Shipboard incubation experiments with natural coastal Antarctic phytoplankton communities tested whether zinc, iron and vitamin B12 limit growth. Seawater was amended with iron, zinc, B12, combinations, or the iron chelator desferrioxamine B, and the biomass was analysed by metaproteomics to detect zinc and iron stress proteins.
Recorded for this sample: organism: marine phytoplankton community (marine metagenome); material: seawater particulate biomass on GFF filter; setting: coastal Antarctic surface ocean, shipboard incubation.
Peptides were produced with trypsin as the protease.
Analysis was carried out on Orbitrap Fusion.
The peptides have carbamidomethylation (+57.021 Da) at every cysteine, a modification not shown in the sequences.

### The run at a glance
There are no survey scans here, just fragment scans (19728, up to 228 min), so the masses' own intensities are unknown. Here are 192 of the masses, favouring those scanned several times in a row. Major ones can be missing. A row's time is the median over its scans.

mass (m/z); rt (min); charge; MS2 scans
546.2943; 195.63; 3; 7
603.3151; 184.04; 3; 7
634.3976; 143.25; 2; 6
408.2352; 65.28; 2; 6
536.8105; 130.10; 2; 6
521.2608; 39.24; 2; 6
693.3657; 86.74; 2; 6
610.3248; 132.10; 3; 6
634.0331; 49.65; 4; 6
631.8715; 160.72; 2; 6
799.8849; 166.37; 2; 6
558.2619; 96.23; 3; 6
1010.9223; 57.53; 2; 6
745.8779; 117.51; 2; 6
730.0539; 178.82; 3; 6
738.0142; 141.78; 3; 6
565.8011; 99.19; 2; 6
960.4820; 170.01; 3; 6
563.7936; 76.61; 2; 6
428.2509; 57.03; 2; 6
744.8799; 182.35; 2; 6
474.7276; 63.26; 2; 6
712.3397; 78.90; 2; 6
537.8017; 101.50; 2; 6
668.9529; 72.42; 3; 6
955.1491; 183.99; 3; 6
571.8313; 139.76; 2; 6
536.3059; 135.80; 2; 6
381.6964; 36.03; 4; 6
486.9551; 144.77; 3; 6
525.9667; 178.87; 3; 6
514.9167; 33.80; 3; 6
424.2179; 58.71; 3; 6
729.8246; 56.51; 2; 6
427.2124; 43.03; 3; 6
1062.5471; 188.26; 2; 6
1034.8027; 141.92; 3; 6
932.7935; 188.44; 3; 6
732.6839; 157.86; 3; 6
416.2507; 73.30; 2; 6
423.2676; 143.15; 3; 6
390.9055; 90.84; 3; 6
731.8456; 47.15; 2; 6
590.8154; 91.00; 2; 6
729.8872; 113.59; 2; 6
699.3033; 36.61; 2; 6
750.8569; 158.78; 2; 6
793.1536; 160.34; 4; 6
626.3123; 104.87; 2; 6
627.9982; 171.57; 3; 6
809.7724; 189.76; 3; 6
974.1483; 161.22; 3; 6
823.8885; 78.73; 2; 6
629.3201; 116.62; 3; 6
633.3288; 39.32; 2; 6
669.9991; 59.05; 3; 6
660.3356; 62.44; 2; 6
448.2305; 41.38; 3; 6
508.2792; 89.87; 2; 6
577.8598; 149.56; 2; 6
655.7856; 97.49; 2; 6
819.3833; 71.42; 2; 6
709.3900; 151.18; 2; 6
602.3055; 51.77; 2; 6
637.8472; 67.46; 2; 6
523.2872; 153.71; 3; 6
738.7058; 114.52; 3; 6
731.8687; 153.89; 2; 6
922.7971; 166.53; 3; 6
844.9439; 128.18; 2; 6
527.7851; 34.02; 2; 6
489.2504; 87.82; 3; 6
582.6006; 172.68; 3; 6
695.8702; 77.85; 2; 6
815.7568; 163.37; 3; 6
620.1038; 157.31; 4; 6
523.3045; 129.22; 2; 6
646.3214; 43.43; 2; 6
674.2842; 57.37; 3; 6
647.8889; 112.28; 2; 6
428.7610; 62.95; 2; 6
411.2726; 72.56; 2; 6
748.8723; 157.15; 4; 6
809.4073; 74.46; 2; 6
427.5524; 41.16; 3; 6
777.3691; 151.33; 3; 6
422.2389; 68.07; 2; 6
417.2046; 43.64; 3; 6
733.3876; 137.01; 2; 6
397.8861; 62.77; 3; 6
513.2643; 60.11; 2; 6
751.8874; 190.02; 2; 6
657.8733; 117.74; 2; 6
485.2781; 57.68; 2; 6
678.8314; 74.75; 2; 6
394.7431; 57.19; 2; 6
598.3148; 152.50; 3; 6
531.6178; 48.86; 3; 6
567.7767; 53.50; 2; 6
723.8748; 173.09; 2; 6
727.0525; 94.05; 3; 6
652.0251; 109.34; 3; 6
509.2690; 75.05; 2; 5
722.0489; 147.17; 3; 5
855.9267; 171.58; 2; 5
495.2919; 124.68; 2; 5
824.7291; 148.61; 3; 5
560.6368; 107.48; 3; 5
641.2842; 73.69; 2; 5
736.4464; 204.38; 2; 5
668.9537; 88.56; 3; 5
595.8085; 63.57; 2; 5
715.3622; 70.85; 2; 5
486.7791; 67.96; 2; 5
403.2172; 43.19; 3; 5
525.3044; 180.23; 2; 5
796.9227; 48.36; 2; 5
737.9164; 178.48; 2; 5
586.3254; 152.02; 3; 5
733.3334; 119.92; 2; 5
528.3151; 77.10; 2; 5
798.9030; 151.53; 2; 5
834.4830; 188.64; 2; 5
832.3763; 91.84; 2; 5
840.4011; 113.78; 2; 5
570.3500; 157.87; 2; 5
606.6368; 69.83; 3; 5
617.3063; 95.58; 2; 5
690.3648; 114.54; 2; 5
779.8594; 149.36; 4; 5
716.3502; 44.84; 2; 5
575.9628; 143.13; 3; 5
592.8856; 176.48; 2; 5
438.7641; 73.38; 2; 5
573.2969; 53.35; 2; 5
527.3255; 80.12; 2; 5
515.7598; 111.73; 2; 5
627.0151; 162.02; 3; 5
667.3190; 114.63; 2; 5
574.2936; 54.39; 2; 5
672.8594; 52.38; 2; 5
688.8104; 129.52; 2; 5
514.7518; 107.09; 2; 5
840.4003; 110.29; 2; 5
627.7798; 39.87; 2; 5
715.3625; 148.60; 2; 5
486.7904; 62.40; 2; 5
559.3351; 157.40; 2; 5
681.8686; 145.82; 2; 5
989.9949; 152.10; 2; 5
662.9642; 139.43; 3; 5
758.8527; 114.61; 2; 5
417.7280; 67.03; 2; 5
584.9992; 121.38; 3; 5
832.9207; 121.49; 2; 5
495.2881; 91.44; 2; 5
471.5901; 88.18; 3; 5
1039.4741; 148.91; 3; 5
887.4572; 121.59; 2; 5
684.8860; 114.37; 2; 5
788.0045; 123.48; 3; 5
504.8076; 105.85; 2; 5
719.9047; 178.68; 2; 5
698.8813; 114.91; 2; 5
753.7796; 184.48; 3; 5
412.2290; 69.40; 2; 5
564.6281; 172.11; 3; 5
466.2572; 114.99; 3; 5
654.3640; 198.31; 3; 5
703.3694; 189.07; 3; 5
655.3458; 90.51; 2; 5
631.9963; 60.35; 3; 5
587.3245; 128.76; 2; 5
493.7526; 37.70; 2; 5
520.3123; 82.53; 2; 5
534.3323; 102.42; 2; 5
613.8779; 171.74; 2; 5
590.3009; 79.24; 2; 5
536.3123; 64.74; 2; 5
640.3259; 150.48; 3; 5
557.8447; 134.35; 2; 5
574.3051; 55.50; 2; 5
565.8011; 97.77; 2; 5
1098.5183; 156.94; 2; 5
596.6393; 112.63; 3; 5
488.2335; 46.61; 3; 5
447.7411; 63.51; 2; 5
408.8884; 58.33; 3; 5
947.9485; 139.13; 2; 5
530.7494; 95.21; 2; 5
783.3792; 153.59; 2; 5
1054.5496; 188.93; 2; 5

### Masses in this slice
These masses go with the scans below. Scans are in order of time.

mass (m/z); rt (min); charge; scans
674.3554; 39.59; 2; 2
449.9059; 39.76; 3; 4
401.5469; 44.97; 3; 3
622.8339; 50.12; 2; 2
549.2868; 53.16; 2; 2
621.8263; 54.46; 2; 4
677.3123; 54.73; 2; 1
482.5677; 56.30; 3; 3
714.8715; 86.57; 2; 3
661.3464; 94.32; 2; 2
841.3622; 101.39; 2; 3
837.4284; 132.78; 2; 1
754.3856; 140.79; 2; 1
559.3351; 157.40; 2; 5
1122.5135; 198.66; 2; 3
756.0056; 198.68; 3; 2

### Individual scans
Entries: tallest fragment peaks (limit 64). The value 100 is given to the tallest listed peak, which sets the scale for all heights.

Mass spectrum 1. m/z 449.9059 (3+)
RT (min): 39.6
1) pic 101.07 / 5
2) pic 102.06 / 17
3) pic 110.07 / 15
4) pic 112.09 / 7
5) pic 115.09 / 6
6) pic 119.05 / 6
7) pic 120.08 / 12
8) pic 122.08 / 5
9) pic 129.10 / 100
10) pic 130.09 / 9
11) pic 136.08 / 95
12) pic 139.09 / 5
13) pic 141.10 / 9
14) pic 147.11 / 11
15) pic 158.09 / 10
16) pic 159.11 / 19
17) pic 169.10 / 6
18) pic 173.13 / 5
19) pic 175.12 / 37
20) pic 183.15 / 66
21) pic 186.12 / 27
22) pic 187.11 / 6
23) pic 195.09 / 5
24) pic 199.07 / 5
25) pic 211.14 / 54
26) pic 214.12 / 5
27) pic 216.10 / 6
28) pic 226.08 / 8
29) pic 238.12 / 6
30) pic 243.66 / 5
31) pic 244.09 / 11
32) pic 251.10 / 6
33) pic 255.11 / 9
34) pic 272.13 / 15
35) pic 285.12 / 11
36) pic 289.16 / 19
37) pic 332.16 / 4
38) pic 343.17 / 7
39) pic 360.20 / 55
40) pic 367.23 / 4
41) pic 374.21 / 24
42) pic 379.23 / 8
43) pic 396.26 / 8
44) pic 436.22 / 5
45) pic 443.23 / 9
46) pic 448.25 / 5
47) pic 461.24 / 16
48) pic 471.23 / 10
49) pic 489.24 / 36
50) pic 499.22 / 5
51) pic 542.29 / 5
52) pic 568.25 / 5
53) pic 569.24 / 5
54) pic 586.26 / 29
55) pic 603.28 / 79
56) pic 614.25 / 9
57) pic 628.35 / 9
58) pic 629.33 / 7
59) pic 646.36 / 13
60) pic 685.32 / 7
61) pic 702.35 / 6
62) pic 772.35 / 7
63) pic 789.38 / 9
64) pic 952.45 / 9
Suggested sequence: GKPIYSVNEANR (0.95)
Ions assigned: 175.12 y(1) | 289.16 y(2) | 360.20 y(3) | 489.24 y(4) | 603.28 y(5) | 702.35 y(6) | 789.38 y(7) | 952.45 y(8) | 186.12 b(2) | 396.26 b(4) | 646.36 b(6) | 158.09 y(1)-NH3 | 272.13 y(2)-NH3 | 343.17 y(3)-NH3 | 471.23 y(4)-H2O | 586.26 y(5)-NH3 | 685.32 y(6)-NH3 | 772.35 y(7)-NH3 | 169.10 b(2)-NH3 | 379.23 b(4)-NH3 | 542.29 b(5)-NH3 | 628.35 b(6)-H2O | 629.33 b(6)-NH3 | 159.11 int SV-CO | 183.15 int PI-CO | 187.11 int SV | 211.14 int PI | 214.12 int VN | 216.10 int NE-CO | 226.08 int NE-H2O | 244.09 int NE | 251.10 int YS | 374.21 int PIY | 461.24 int PIYS | 102.06 immonium E | 112.09 immonium R-NH3 | 136.08 immonium Y

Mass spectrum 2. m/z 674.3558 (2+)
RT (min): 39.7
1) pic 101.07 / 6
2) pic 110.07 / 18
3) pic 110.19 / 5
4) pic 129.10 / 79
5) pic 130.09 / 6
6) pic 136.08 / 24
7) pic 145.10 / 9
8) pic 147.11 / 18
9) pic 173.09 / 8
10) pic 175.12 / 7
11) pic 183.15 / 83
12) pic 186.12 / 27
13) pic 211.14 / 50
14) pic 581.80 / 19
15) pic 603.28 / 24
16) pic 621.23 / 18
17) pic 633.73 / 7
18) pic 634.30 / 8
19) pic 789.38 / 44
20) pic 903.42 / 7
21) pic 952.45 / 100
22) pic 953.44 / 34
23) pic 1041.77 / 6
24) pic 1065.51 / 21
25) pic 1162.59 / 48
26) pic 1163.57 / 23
Same neutral mass as scan 1, at another charge and at about the same time. Recurring here: that scan's b(2), y(1), y(5), y(7) and y(8).
Suggested sequence: GKPIYSVNEANR (0.99)
Ions assigned: 175.12 y(1) | 603.28 y(5) | 789.38 y(7) | 952.45 y(8) | 1065.51 y(9) | 1162.59 y(10) | 581.80 y(10)++ | 186.12 b(2) | 183.15 int PI-CO | 211.14 int PI | 136.08 immonium Y

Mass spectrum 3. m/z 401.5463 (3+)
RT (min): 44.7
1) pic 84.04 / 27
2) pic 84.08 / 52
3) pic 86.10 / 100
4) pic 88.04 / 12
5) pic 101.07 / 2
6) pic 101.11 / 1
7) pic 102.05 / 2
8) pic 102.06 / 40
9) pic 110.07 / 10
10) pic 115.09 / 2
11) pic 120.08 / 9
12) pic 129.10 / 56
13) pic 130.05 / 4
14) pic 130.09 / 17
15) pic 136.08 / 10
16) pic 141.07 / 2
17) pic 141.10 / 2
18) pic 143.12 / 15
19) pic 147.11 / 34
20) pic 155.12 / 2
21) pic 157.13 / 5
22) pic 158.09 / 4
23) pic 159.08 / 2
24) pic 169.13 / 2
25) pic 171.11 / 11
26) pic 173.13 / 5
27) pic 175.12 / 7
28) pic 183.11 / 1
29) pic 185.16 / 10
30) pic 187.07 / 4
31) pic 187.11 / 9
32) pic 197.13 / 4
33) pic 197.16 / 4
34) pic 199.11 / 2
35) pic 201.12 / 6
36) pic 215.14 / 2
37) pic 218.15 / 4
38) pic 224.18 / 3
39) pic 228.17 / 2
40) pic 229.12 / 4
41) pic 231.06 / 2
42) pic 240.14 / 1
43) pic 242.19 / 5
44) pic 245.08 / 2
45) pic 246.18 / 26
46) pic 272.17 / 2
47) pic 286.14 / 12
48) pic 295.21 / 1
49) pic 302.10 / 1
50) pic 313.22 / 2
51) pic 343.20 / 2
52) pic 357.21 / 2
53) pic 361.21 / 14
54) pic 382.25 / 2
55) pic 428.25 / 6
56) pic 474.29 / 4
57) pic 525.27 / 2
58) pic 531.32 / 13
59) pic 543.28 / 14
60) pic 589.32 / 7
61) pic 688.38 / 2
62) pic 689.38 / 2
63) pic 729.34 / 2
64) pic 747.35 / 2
Suggested sequence: KIADDEGIDVK (0.99)
Ions assigned: 147.11 y(1) | 246.18 y(2) | 361.21 y(3) | 474.29 y(4) | 531.32 y(5) | 242.19 b(2) | 313.22 b(3) | 428.25 b(4) | 543.28 b(5) | 729.34 b(7) | 129.10 y(1)-H2O | 130.09 y(1)-NH3 | 228.17 y(2)-H2O | 343.20 y(3)-H2O | 224.18 b(2)-H2O | 295.21 b(3)-H2O | 525.27 b(5)-H2O | 101.11 a(1) | 286.14 int GID | 302.10 int ADD | 84.04 immonium E-H2O | 84.08 immonium K-NH3 | 86.10 immonium L/I | 88.04 immonium D | 102.06 immonium E

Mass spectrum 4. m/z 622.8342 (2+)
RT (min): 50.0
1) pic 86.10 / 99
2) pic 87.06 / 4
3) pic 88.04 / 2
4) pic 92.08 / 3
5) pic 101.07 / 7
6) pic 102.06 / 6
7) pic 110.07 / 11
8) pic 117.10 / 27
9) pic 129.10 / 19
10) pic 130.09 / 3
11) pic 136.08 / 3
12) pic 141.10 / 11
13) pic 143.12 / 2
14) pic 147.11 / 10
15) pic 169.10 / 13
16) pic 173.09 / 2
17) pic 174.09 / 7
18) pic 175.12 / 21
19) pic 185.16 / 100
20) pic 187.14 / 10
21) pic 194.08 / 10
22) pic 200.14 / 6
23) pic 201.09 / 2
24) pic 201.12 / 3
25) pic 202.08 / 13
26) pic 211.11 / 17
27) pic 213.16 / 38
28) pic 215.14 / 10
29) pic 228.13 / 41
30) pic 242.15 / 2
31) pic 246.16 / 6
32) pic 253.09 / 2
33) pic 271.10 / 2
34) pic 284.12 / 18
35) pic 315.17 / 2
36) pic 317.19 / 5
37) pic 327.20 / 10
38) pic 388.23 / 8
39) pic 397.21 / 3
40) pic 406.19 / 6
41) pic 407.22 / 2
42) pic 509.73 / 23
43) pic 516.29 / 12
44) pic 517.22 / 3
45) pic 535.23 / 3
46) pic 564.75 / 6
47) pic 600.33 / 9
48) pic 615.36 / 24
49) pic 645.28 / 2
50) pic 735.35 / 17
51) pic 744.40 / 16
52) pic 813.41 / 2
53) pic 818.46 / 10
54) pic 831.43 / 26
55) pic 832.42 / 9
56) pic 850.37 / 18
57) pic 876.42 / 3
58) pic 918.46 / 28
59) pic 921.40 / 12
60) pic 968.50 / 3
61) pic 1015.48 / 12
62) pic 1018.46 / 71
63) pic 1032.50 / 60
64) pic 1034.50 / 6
Suggested sequence: no peptide assigned

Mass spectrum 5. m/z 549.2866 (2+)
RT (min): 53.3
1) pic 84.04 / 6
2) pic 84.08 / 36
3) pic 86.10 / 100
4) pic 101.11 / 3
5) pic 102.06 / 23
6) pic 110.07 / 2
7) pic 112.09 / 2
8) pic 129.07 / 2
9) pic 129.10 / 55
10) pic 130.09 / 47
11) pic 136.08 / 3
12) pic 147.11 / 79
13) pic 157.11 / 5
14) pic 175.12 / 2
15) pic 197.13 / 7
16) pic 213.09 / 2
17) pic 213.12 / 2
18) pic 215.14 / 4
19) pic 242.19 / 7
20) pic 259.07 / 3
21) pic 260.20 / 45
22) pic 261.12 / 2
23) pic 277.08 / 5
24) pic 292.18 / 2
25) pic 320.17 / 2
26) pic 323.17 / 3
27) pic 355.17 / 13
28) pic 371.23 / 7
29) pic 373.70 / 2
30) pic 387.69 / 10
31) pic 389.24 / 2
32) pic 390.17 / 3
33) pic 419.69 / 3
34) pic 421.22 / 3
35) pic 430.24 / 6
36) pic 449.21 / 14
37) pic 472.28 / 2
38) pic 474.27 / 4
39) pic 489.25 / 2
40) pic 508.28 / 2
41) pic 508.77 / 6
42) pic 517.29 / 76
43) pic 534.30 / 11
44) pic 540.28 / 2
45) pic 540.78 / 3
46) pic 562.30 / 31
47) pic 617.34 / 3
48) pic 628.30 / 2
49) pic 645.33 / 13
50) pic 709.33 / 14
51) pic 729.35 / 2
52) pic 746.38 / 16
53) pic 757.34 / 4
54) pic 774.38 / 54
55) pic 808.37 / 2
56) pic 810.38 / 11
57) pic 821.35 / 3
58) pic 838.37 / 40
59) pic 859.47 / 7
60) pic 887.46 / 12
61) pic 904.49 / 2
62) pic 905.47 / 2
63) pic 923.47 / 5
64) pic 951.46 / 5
Suggested sequence: RYEIM[+15.9949]EIK (0.99)
Ions assigned: 147.11 y(1) | 260.20 y(2) | 389.24 y(3) | 320.17 b(2) | 449.21 b(3) | 562.30 b(4) | 709.33 b(5) | 355.17 b(5)++ | 838.37 b(6) | 419.69 b(6)++ | 951.46 b(7) | 129.10 y(1)-H2O | 130.09 y(1)-NH3 | 242.19 y(2)-H2O | 371.23 y(3)-H2O | 472.28 y(4)-CH4SO | 645.33 b(5)-CH4SO | 774.38 b(6)-CH4SO | 821.35 b(6)-NH3 | 887.46 b(7)-CH4SO | 292.18 a(2) | 534.30 a(4) | 810.38 a(6) | 923.47 a(7) | 517.29 precursor-CH4SO++ | 540.28 precursor-H2O++ | 540.78 precursor-NH3++ | 259.07 int M[+15.9949]E-H2O | 261.12 int IM[+15.9949] | 277.08 int M[+15.9949]E | 390.17 int EIM[+15.9949] | 84.04 immonium E-H2O | 84.08 immonium K-NH3 | 86.10 immonium L/I | 101.11 immonium K | 102.06 immonium E | 112.09 immonium R-NH3 | 136.08 immonium Y

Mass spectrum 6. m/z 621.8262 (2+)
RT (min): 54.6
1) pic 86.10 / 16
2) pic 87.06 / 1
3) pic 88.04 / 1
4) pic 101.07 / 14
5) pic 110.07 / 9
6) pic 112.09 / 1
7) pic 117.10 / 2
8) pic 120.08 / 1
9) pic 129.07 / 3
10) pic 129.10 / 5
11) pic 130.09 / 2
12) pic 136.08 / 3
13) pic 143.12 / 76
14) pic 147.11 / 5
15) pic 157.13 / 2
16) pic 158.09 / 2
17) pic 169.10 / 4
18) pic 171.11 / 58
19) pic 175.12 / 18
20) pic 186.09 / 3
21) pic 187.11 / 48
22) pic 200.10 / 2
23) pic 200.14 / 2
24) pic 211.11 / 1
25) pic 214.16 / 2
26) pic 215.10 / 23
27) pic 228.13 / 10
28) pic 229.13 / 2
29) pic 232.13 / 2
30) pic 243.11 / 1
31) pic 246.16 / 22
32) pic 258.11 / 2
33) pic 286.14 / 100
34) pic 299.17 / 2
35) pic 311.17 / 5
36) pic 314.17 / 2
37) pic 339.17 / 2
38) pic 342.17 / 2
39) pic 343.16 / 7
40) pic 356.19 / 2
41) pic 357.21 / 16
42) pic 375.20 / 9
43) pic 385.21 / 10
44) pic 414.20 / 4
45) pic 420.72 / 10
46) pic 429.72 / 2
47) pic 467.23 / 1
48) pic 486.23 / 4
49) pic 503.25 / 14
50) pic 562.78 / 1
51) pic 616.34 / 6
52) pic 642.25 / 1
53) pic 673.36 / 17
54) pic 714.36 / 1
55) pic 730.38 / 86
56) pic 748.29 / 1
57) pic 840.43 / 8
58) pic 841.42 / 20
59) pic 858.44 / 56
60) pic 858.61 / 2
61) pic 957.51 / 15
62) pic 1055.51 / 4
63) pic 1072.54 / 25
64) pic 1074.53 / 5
Suggested sequence: AVDVQGGIQEAR (0.99)
Ions assigned: 175.12 y(1) | 246.16 y(2) | 375.20 y(3) | 503.25 y(4) | 616.34 y(5) | 673.36 y(6) | 730.38 y(7) | 858.44 y(8) | 429.72 y(8)++ | 957.51 y(9) | 1072.54 y(10) | 171.11 b(2) | 286.14 b(3) | 385.21 b(4) | 158.09 y(1)-NH3 | 229.13 y(2)-NH3 | 486.23 y(4)-NH3 | 840.43 y(8)-H2O | 841.42 y(8)-NH3 | 420.72 y(8)-H2O++ | 1055.51 y(10)-NH3 | 143.12 a(2) | 357.21 a(4) | 186.09 int QG | 187.11 int VD-CO | 200.14 int VQ-CO | 215.10 int VD | 228.13 int VQ | 243.11 int QGG | 258.11 int QE | 299.17 int GIQ | 314.17 int VDV | 343.16 int DVQ | 356.19 int QGGI | 86.10 immonium L/I | 88.04 immonium D | 101.07 immonium Q | 112.09 immonium R-NH3

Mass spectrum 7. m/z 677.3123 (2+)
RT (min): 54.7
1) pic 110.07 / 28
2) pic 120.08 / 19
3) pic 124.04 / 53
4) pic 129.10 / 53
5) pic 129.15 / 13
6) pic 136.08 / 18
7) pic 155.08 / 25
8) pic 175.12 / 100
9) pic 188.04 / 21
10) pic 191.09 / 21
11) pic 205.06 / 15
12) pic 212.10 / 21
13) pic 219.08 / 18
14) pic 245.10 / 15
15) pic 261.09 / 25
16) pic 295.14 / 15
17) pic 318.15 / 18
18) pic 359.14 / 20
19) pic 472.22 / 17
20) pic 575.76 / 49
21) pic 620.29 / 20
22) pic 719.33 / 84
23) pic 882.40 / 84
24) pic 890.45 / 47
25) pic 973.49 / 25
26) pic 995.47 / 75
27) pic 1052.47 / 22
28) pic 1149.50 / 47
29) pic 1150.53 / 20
Suggested sequence: NPM[+15.9949]LYGASEAER (0.99)
Ions assigned: 175.12 y(1) | 719.33 y(7) | 882.40 y(8) | 620.29 y(11)++ | 212.10 b(2) | 359.14 b(3) | 472.22 b(4) | 295.14 b(3)-CH4SO | 245.10 int PM[+15.9949] | 136.08 immonium Y

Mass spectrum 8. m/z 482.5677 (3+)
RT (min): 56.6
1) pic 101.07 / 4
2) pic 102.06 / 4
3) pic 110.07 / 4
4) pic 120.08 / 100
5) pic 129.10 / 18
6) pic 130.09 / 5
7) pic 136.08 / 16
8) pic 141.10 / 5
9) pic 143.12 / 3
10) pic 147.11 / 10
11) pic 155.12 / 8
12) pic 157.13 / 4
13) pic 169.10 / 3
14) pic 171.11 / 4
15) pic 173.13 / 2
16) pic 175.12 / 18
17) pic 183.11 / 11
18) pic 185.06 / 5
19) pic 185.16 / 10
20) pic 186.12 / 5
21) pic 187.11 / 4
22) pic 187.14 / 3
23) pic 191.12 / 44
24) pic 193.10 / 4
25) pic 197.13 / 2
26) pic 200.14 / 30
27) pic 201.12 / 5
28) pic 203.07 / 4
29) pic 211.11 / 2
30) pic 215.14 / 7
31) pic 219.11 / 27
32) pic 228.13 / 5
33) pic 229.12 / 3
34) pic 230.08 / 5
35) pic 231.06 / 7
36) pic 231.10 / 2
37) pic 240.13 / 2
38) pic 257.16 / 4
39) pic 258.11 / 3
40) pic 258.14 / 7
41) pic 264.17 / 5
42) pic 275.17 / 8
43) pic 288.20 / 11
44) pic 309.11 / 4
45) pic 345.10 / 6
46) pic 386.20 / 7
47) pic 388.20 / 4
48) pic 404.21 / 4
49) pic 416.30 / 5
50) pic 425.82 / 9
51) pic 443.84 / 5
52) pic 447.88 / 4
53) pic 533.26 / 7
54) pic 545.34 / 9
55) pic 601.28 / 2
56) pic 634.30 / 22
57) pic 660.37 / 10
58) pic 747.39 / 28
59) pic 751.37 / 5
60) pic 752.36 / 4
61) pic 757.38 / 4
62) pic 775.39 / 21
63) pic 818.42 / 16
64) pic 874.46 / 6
Suggested sequence: NLDDNVDDEKLR (0.99)
Ions assigned: 175.12 y(1) | 288.20 y(2) | 416.30 y(3) | 545.34 y(4) | 660.37 y(5) | 775.39 y(6) | 388.20 y(6)++ | 874.46 y(7) | 228.13 b(2) | 264.17 y(4)-H2O++ | 757.38 y(6)-H2O | 211.11 b(2)-NH3 | 200.14 a(2) | 345.10 int DDN | 102.06 immonium E

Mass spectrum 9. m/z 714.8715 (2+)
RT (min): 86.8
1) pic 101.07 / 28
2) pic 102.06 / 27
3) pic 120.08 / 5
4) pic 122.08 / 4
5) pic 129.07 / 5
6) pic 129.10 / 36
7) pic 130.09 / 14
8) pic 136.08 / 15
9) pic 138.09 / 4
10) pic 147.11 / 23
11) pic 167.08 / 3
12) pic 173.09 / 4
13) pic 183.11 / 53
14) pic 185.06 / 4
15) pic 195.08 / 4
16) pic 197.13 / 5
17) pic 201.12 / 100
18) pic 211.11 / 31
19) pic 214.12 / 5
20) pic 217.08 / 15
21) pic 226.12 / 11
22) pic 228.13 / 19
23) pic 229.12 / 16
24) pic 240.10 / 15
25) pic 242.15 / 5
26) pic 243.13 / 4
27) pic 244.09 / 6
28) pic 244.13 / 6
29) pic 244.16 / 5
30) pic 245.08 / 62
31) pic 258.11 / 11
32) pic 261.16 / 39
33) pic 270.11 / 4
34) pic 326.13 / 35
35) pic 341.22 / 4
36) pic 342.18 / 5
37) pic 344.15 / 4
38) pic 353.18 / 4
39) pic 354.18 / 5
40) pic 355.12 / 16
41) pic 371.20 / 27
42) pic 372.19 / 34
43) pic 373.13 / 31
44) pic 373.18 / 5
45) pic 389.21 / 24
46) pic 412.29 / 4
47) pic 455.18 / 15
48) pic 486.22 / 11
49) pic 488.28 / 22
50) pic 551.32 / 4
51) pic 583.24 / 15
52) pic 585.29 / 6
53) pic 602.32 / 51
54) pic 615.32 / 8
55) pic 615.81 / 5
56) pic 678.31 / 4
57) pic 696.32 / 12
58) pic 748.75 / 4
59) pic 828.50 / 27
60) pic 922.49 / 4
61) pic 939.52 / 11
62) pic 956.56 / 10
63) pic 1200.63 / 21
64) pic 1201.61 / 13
Suggested sequence: EVDEQILNVQNK (0.99)
Ions assigned: 147.11 y(1) | 261.16 y(2) | 389.21 y(3) | 488.28 y(4) | 602.32 y(5) | 828.50 y(7) | 956.56 y(8) | 1200.63 y(10) | 229.12 b(2) | 344.15 b(3) | 129.10 y(1)-H2O | 130.09 y(1)-NH3 | 244.13 y(2)-NH3 | 371.20 y(3)-H2O | 372.19 y(3)-NH3 | 585.29 y(5)-NH3 | 939.52 y(8)-NH3 | 211.11 b(2)-H2O | 326.13 b(3)-H2O | 455.18 b(4)-H2O | 583.24 b(5)-H2O | 696.32 b(6)-H2O | 102.06 a(1) | 201.12 a(2) | 214.12 int NV | 217.08 int DE-CO | 228.13 int LN | 240.10 int EQ-H2O | 242.15 int QI | 245.08 int DE | 258.11 int EQ | 341.22 int ILN | 342.18 int NVQ | 355.12 int DEQ-H2O | 373.13 int DEQ | 486.22 int DEQI | 101.07 immonium Q

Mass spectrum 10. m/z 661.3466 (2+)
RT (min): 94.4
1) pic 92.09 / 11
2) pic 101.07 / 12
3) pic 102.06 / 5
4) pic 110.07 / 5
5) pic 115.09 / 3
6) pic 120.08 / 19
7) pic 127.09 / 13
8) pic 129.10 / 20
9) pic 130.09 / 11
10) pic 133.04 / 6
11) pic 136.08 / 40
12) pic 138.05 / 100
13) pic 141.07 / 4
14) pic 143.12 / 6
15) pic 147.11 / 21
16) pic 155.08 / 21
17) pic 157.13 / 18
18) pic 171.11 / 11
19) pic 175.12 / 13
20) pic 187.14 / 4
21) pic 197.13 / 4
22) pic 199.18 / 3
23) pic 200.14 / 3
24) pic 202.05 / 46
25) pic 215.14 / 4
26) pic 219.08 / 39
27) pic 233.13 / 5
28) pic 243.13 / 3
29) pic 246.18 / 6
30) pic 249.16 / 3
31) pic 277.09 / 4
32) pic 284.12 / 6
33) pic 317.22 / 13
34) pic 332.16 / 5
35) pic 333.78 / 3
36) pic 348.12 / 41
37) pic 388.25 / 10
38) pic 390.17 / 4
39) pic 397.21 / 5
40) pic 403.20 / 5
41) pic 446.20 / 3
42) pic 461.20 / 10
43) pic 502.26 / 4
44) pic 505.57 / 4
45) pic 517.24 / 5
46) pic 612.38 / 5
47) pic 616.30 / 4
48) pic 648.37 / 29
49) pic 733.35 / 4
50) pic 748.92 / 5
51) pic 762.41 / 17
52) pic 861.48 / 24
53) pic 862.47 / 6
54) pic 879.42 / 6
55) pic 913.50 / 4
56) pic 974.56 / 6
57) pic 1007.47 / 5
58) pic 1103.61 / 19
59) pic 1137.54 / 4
Suggested sequence: AM[+15.9949]ELVNPYAAVK (0.99)
Ions assigned: 147.11 y(1) | 246.18 y(2) | 317.22 y(3) | 388.25 y(4) | 648.37 y(6) | 762.41 y(7) | 861.48 y(8) | 974.56 y(9) | 1103.61 y(10) | 219.08 b(2) | 348.12 b(3) | 461.20 b(4) | 129.10 y(1)-H2O | 130.09 y(1)-NH3 | 155.08 b(2)-CH4SO | 284.12 b(3)-CH4SO | 397.21 b(4)-CH4SO | 332.16 int PYA | 390.17 int M[+15.9949]EL | 403.20 int PYAA | 446.20 int NPYA | 502.26 int PYAAV | 102.06 immonium E | 136.08 immonium Y

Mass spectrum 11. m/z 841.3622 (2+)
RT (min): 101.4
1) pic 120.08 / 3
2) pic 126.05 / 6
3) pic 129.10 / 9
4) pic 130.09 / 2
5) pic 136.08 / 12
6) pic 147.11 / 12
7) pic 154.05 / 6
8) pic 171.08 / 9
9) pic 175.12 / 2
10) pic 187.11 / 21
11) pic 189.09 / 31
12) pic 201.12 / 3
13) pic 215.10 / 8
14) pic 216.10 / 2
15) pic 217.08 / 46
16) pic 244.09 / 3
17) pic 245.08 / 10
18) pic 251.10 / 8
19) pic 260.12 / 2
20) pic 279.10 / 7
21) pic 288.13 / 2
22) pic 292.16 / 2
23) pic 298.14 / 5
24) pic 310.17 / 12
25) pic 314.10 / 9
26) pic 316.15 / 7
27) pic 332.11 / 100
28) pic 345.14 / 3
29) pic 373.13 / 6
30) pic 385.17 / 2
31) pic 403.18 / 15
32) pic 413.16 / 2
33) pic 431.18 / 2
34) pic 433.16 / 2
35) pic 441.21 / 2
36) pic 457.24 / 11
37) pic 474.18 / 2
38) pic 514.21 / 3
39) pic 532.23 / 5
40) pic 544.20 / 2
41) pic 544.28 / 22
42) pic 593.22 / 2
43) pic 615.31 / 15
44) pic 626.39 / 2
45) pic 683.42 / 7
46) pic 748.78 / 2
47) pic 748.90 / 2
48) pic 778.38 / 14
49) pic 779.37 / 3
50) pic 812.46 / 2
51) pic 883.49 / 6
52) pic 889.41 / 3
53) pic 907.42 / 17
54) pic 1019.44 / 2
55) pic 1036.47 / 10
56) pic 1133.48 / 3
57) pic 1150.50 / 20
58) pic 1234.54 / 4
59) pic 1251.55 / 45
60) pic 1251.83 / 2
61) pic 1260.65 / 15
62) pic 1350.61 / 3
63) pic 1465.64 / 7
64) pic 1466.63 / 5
Suggested sequence: SEDVTNEEYASFYK (0.99)
Ions assigned: 147.11 y(1) | 310.17 y(2) | 457.24 y(3) | 544.28 y(4) | 615.31 y(5) | 907.42 y(7) | 1036.47 y(8) | 1150.50 y(9) | 1251.55 y(10) | 1350.61 y(11) | 1465.64 y(12) | 217.08 b(2) | 332.11 b(3) | 431.18 b(4) | 532.23 b(5) | 129.10 y(1)-H2O | 130.09 y(1)-NH3 | 292.16 y(2)-H2O | 889.41 y(7)-H2O | 1019.44 y(8)-NH3 | 1133.48 y(9)-NH3 | 314.10 b(3)-H2O | 413.16 b(4)-H2O | 514.21 b(5)-H2O | 189.09 a(2) | 403.18 a(4) | 187.11 int DV-CO | 201.12 int VT | 215.10 int DV | 216.10 int TN | 244.09 int NE | 245.08 int ED | 298.14 int DVT-H2O | 316.15 int DVT | 345.14 int TNE | 373.13 int NEE | 474.18 int TNEE | 120.08 immonium F | 136.08 immonium Y

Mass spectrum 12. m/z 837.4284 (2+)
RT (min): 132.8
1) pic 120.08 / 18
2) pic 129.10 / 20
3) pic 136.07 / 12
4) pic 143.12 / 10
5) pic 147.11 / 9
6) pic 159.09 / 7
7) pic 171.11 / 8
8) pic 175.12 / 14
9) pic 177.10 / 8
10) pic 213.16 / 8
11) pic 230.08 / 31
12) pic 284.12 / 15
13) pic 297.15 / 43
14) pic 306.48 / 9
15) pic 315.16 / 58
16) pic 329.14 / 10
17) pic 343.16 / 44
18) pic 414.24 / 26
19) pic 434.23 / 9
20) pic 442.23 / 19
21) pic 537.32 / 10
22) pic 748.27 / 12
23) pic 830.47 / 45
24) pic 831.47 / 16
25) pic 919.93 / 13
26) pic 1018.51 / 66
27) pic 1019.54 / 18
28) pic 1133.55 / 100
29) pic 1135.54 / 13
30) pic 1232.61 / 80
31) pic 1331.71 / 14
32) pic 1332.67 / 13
Suggested sequence: GDGLVVN[+0.9840]GMPVSLSATR (0.99)
Ions assigned: 175.12 y(1) | 434.23 y(4) | 830.47 y(8) | 1018.51 y(10) | 1133.55 y(11) | 1232.61 y(12) | 1331.71 y(13) | 230.08 b(3) | 343.16 b(4) | 442.23 b(5) | 315.16 a(4) | 143.12 int GL-CO | 171.11 int GL | 213.16 int LV

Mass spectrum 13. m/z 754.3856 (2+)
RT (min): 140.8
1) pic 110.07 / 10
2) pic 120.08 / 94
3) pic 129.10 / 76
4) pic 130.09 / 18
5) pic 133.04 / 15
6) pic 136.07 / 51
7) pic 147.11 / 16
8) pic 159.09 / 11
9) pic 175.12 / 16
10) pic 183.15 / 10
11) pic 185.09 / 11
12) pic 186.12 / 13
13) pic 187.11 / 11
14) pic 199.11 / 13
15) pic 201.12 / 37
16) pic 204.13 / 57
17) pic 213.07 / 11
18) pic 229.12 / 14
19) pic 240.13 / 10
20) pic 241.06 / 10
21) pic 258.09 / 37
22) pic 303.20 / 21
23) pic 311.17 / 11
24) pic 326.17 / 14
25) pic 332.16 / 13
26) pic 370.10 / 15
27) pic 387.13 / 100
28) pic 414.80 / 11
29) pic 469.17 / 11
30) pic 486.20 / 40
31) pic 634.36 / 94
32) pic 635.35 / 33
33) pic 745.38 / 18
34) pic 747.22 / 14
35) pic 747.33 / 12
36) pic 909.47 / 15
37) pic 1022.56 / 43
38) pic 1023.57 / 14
Suggested sequence: CPEVLFQPSFVGK (0.99)
Ions assigned: 147.11 y(1) | 204.13 y(2) | 303.20 y(3) | 634.36 y(6) | 909.47 y(8) | 1022.56 y(9) | 258.09 b(2) | 387.13 b(3) | 486.20 b(4) | 129.10 y(1)-H2O | 130.09 y(1)-NH3 | 186.12 y(2)-H2O | 187.11 y(2)-NH3 | 133.04 a(1) | 745.38 precursor-H2O++ | 185.09 int PS | 201.12 int EV-CO | 229.12 int EV | 326.17 int PEV | 332.16 int PSF | 120.08 immonium F

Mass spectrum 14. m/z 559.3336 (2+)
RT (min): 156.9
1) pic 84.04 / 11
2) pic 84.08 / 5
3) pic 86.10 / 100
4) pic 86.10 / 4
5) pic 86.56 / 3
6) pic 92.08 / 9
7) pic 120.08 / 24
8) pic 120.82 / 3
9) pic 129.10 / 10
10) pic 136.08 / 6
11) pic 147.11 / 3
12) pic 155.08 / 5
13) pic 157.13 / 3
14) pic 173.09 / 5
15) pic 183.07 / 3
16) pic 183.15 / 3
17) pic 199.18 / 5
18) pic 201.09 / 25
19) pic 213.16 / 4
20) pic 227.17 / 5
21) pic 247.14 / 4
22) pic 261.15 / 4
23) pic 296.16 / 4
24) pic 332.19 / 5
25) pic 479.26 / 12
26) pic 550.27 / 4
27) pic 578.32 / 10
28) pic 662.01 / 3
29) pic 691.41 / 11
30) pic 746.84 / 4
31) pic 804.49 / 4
Suggested sequence: EAILLVFANK (0.99)
Ions assigned: 147.11 y(1) | 261.15 y(2) | 332.19 y(3) | 479.26 y(4) | 578.32 y(5) | 691.41 y(6) | 804.49 y(7) | 201.09 b(2) | 129.10 y(1)-H2O | 183.07 b(2)-H2O | 296.16 b(3)-H2O | 173.09 a(2) | 199.18 int IL-CO | 213.16 int LV | 227.17 int IL | 247.14 int VF | 84.04 immonium E-H2O | 84.08 immonium K-NH3 | 86.10 immonium L/I | 120.08 immonium F

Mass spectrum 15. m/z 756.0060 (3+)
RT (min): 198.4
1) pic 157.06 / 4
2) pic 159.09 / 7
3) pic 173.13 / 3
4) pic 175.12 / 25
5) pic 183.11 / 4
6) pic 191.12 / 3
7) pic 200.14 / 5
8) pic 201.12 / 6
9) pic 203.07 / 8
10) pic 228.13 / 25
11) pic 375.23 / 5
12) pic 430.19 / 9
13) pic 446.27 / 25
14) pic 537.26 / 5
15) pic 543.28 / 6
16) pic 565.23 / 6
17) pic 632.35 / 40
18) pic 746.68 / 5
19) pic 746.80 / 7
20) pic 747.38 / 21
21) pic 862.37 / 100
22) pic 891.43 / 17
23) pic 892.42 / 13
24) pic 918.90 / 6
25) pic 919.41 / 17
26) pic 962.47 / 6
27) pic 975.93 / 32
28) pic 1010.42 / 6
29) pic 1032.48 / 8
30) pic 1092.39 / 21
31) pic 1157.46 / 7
Suggested sequence: SDINLPCGM[+15.9949]FFAQDWASLR with a sodium ion in place of a proton (+21.982 Da) (unlocalised) (0.35)
Ions assigned: 175.12 y(1) | 375.23 y(3) | 446.27 y(4) | 632.35 y(5) | 862.37 y(14)++ | 918.90 y(15)++ | 975.93 y(16)++ | 1032.48 y(17)++ | 203.07 b(2) | 430.19 b(4) | 543.28 b(5) | 173.13 int SL-CO | 183.11 int SL-H2O | 200.14 int IN-CO | 201.12 int SL | 228.13 int IN | 159.09 immonium W

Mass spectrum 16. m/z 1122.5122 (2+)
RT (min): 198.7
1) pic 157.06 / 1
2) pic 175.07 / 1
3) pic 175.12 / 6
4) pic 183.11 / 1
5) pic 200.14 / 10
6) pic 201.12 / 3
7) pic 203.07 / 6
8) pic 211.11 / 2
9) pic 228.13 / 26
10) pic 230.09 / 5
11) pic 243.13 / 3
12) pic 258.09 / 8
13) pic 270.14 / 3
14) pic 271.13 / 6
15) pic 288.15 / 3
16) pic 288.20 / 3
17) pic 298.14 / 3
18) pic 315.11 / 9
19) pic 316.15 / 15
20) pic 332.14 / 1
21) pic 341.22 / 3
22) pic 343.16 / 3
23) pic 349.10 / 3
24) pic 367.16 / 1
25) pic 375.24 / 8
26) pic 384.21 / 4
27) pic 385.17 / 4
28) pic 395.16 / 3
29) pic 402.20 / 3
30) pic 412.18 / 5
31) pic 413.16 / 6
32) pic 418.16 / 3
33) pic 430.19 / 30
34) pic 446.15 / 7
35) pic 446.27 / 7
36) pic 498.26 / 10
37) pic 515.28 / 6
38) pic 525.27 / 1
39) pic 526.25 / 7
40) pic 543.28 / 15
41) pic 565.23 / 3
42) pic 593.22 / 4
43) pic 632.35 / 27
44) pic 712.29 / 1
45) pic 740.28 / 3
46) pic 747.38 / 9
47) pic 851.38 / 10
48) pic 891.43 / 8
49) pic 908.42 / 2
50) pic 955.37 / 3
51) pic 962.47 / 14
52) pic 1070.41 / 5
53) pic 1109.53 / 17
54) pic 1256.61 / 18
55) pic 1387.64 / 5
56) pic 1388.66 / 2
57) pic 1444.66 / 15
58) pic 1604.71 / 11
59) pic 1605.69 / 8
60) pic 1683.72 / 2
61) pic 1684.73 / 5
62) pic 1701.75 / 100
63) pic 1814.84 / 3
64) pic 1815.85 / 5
Suggested sequence: SDINLPCGMFFAQDW[+15.9949]ASLR (0.98)
Ions assigned: 175.12 y(1) | 288.20 y(2) | 375.24 y(3) | 446.27 y(4) | 891.43 y(7) | 962.47 y(8) | 1109.53 y(9) | 1256.61 y(10) | 1387.64 y(11) | 1444.66 y(12) | 1604.71 y(13) | 1701.75 y(14) | 851.38 y(14)++ | 1814.84 y(15) | 203.07 b(2) | 316.15 b(3) | 430.19 b(4) | 543.28 b(5) | 1684.73 y(14)-NH3 | 298.14 b(3)-H2O | 412.18 b(4)-H2O | 413.16 b(4)-NH3 | 525.27 b(5)-H2O | 526.25 b(5)-NH3 | 175.07 a(2) | 288.15 a(3) | 402.20 a(4) | 515.28 a(5) | 183.11 int SL-H2O | 200.14 int IN-CO | 201.12 int SL | 228.13 int IN | 230.09 int PC-CO | 258.09 int PC | 315.11 int PCG | 341.22 int INL | 343.16 int DIN | 349.10 int CGM | 446.15 int PCGM | 593.22 int PCGMF | 740.28 int PCGMFF | 1815.85 y(15) isotope

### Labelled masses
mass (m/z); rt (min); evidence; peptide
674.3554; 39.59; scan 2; GKPIYSVNEANR
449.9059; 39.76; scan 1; GKPIYSVNEANR
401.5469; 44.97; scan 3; KIADDEGIDVK
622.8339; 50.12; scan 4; not assigned
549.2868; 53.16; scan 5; RYEIM[+15.9949]EIK
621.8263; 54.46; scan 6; AVDVQGGIQEAR
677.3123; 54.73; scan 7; NPM[+15.9949]LYGASEAER
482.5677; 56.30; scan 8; NLDDNVDDEKLR
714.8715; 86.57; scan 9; EVDEQILNVQNK
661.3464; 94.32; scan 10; AM[+15.9949]ELVNPYAAVK
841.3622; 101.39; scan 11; SEDVTNEEYASFYK
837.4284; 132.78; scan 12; GDGLVVN[+0.9840]GMPVSLSATR
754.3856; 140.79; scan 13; CPEVLFQPSFVGK
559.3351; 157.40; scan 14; EAILLVFANK
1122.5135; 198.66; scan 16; SDINLPCGMFFAQDW[+15.9949]ASLR
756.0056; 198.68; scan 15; SDINLPCGM[+15.9949]FFAQDWASLR with a sodium ion in place of a proton (+21.982 Da); the site is not settled (only a guess)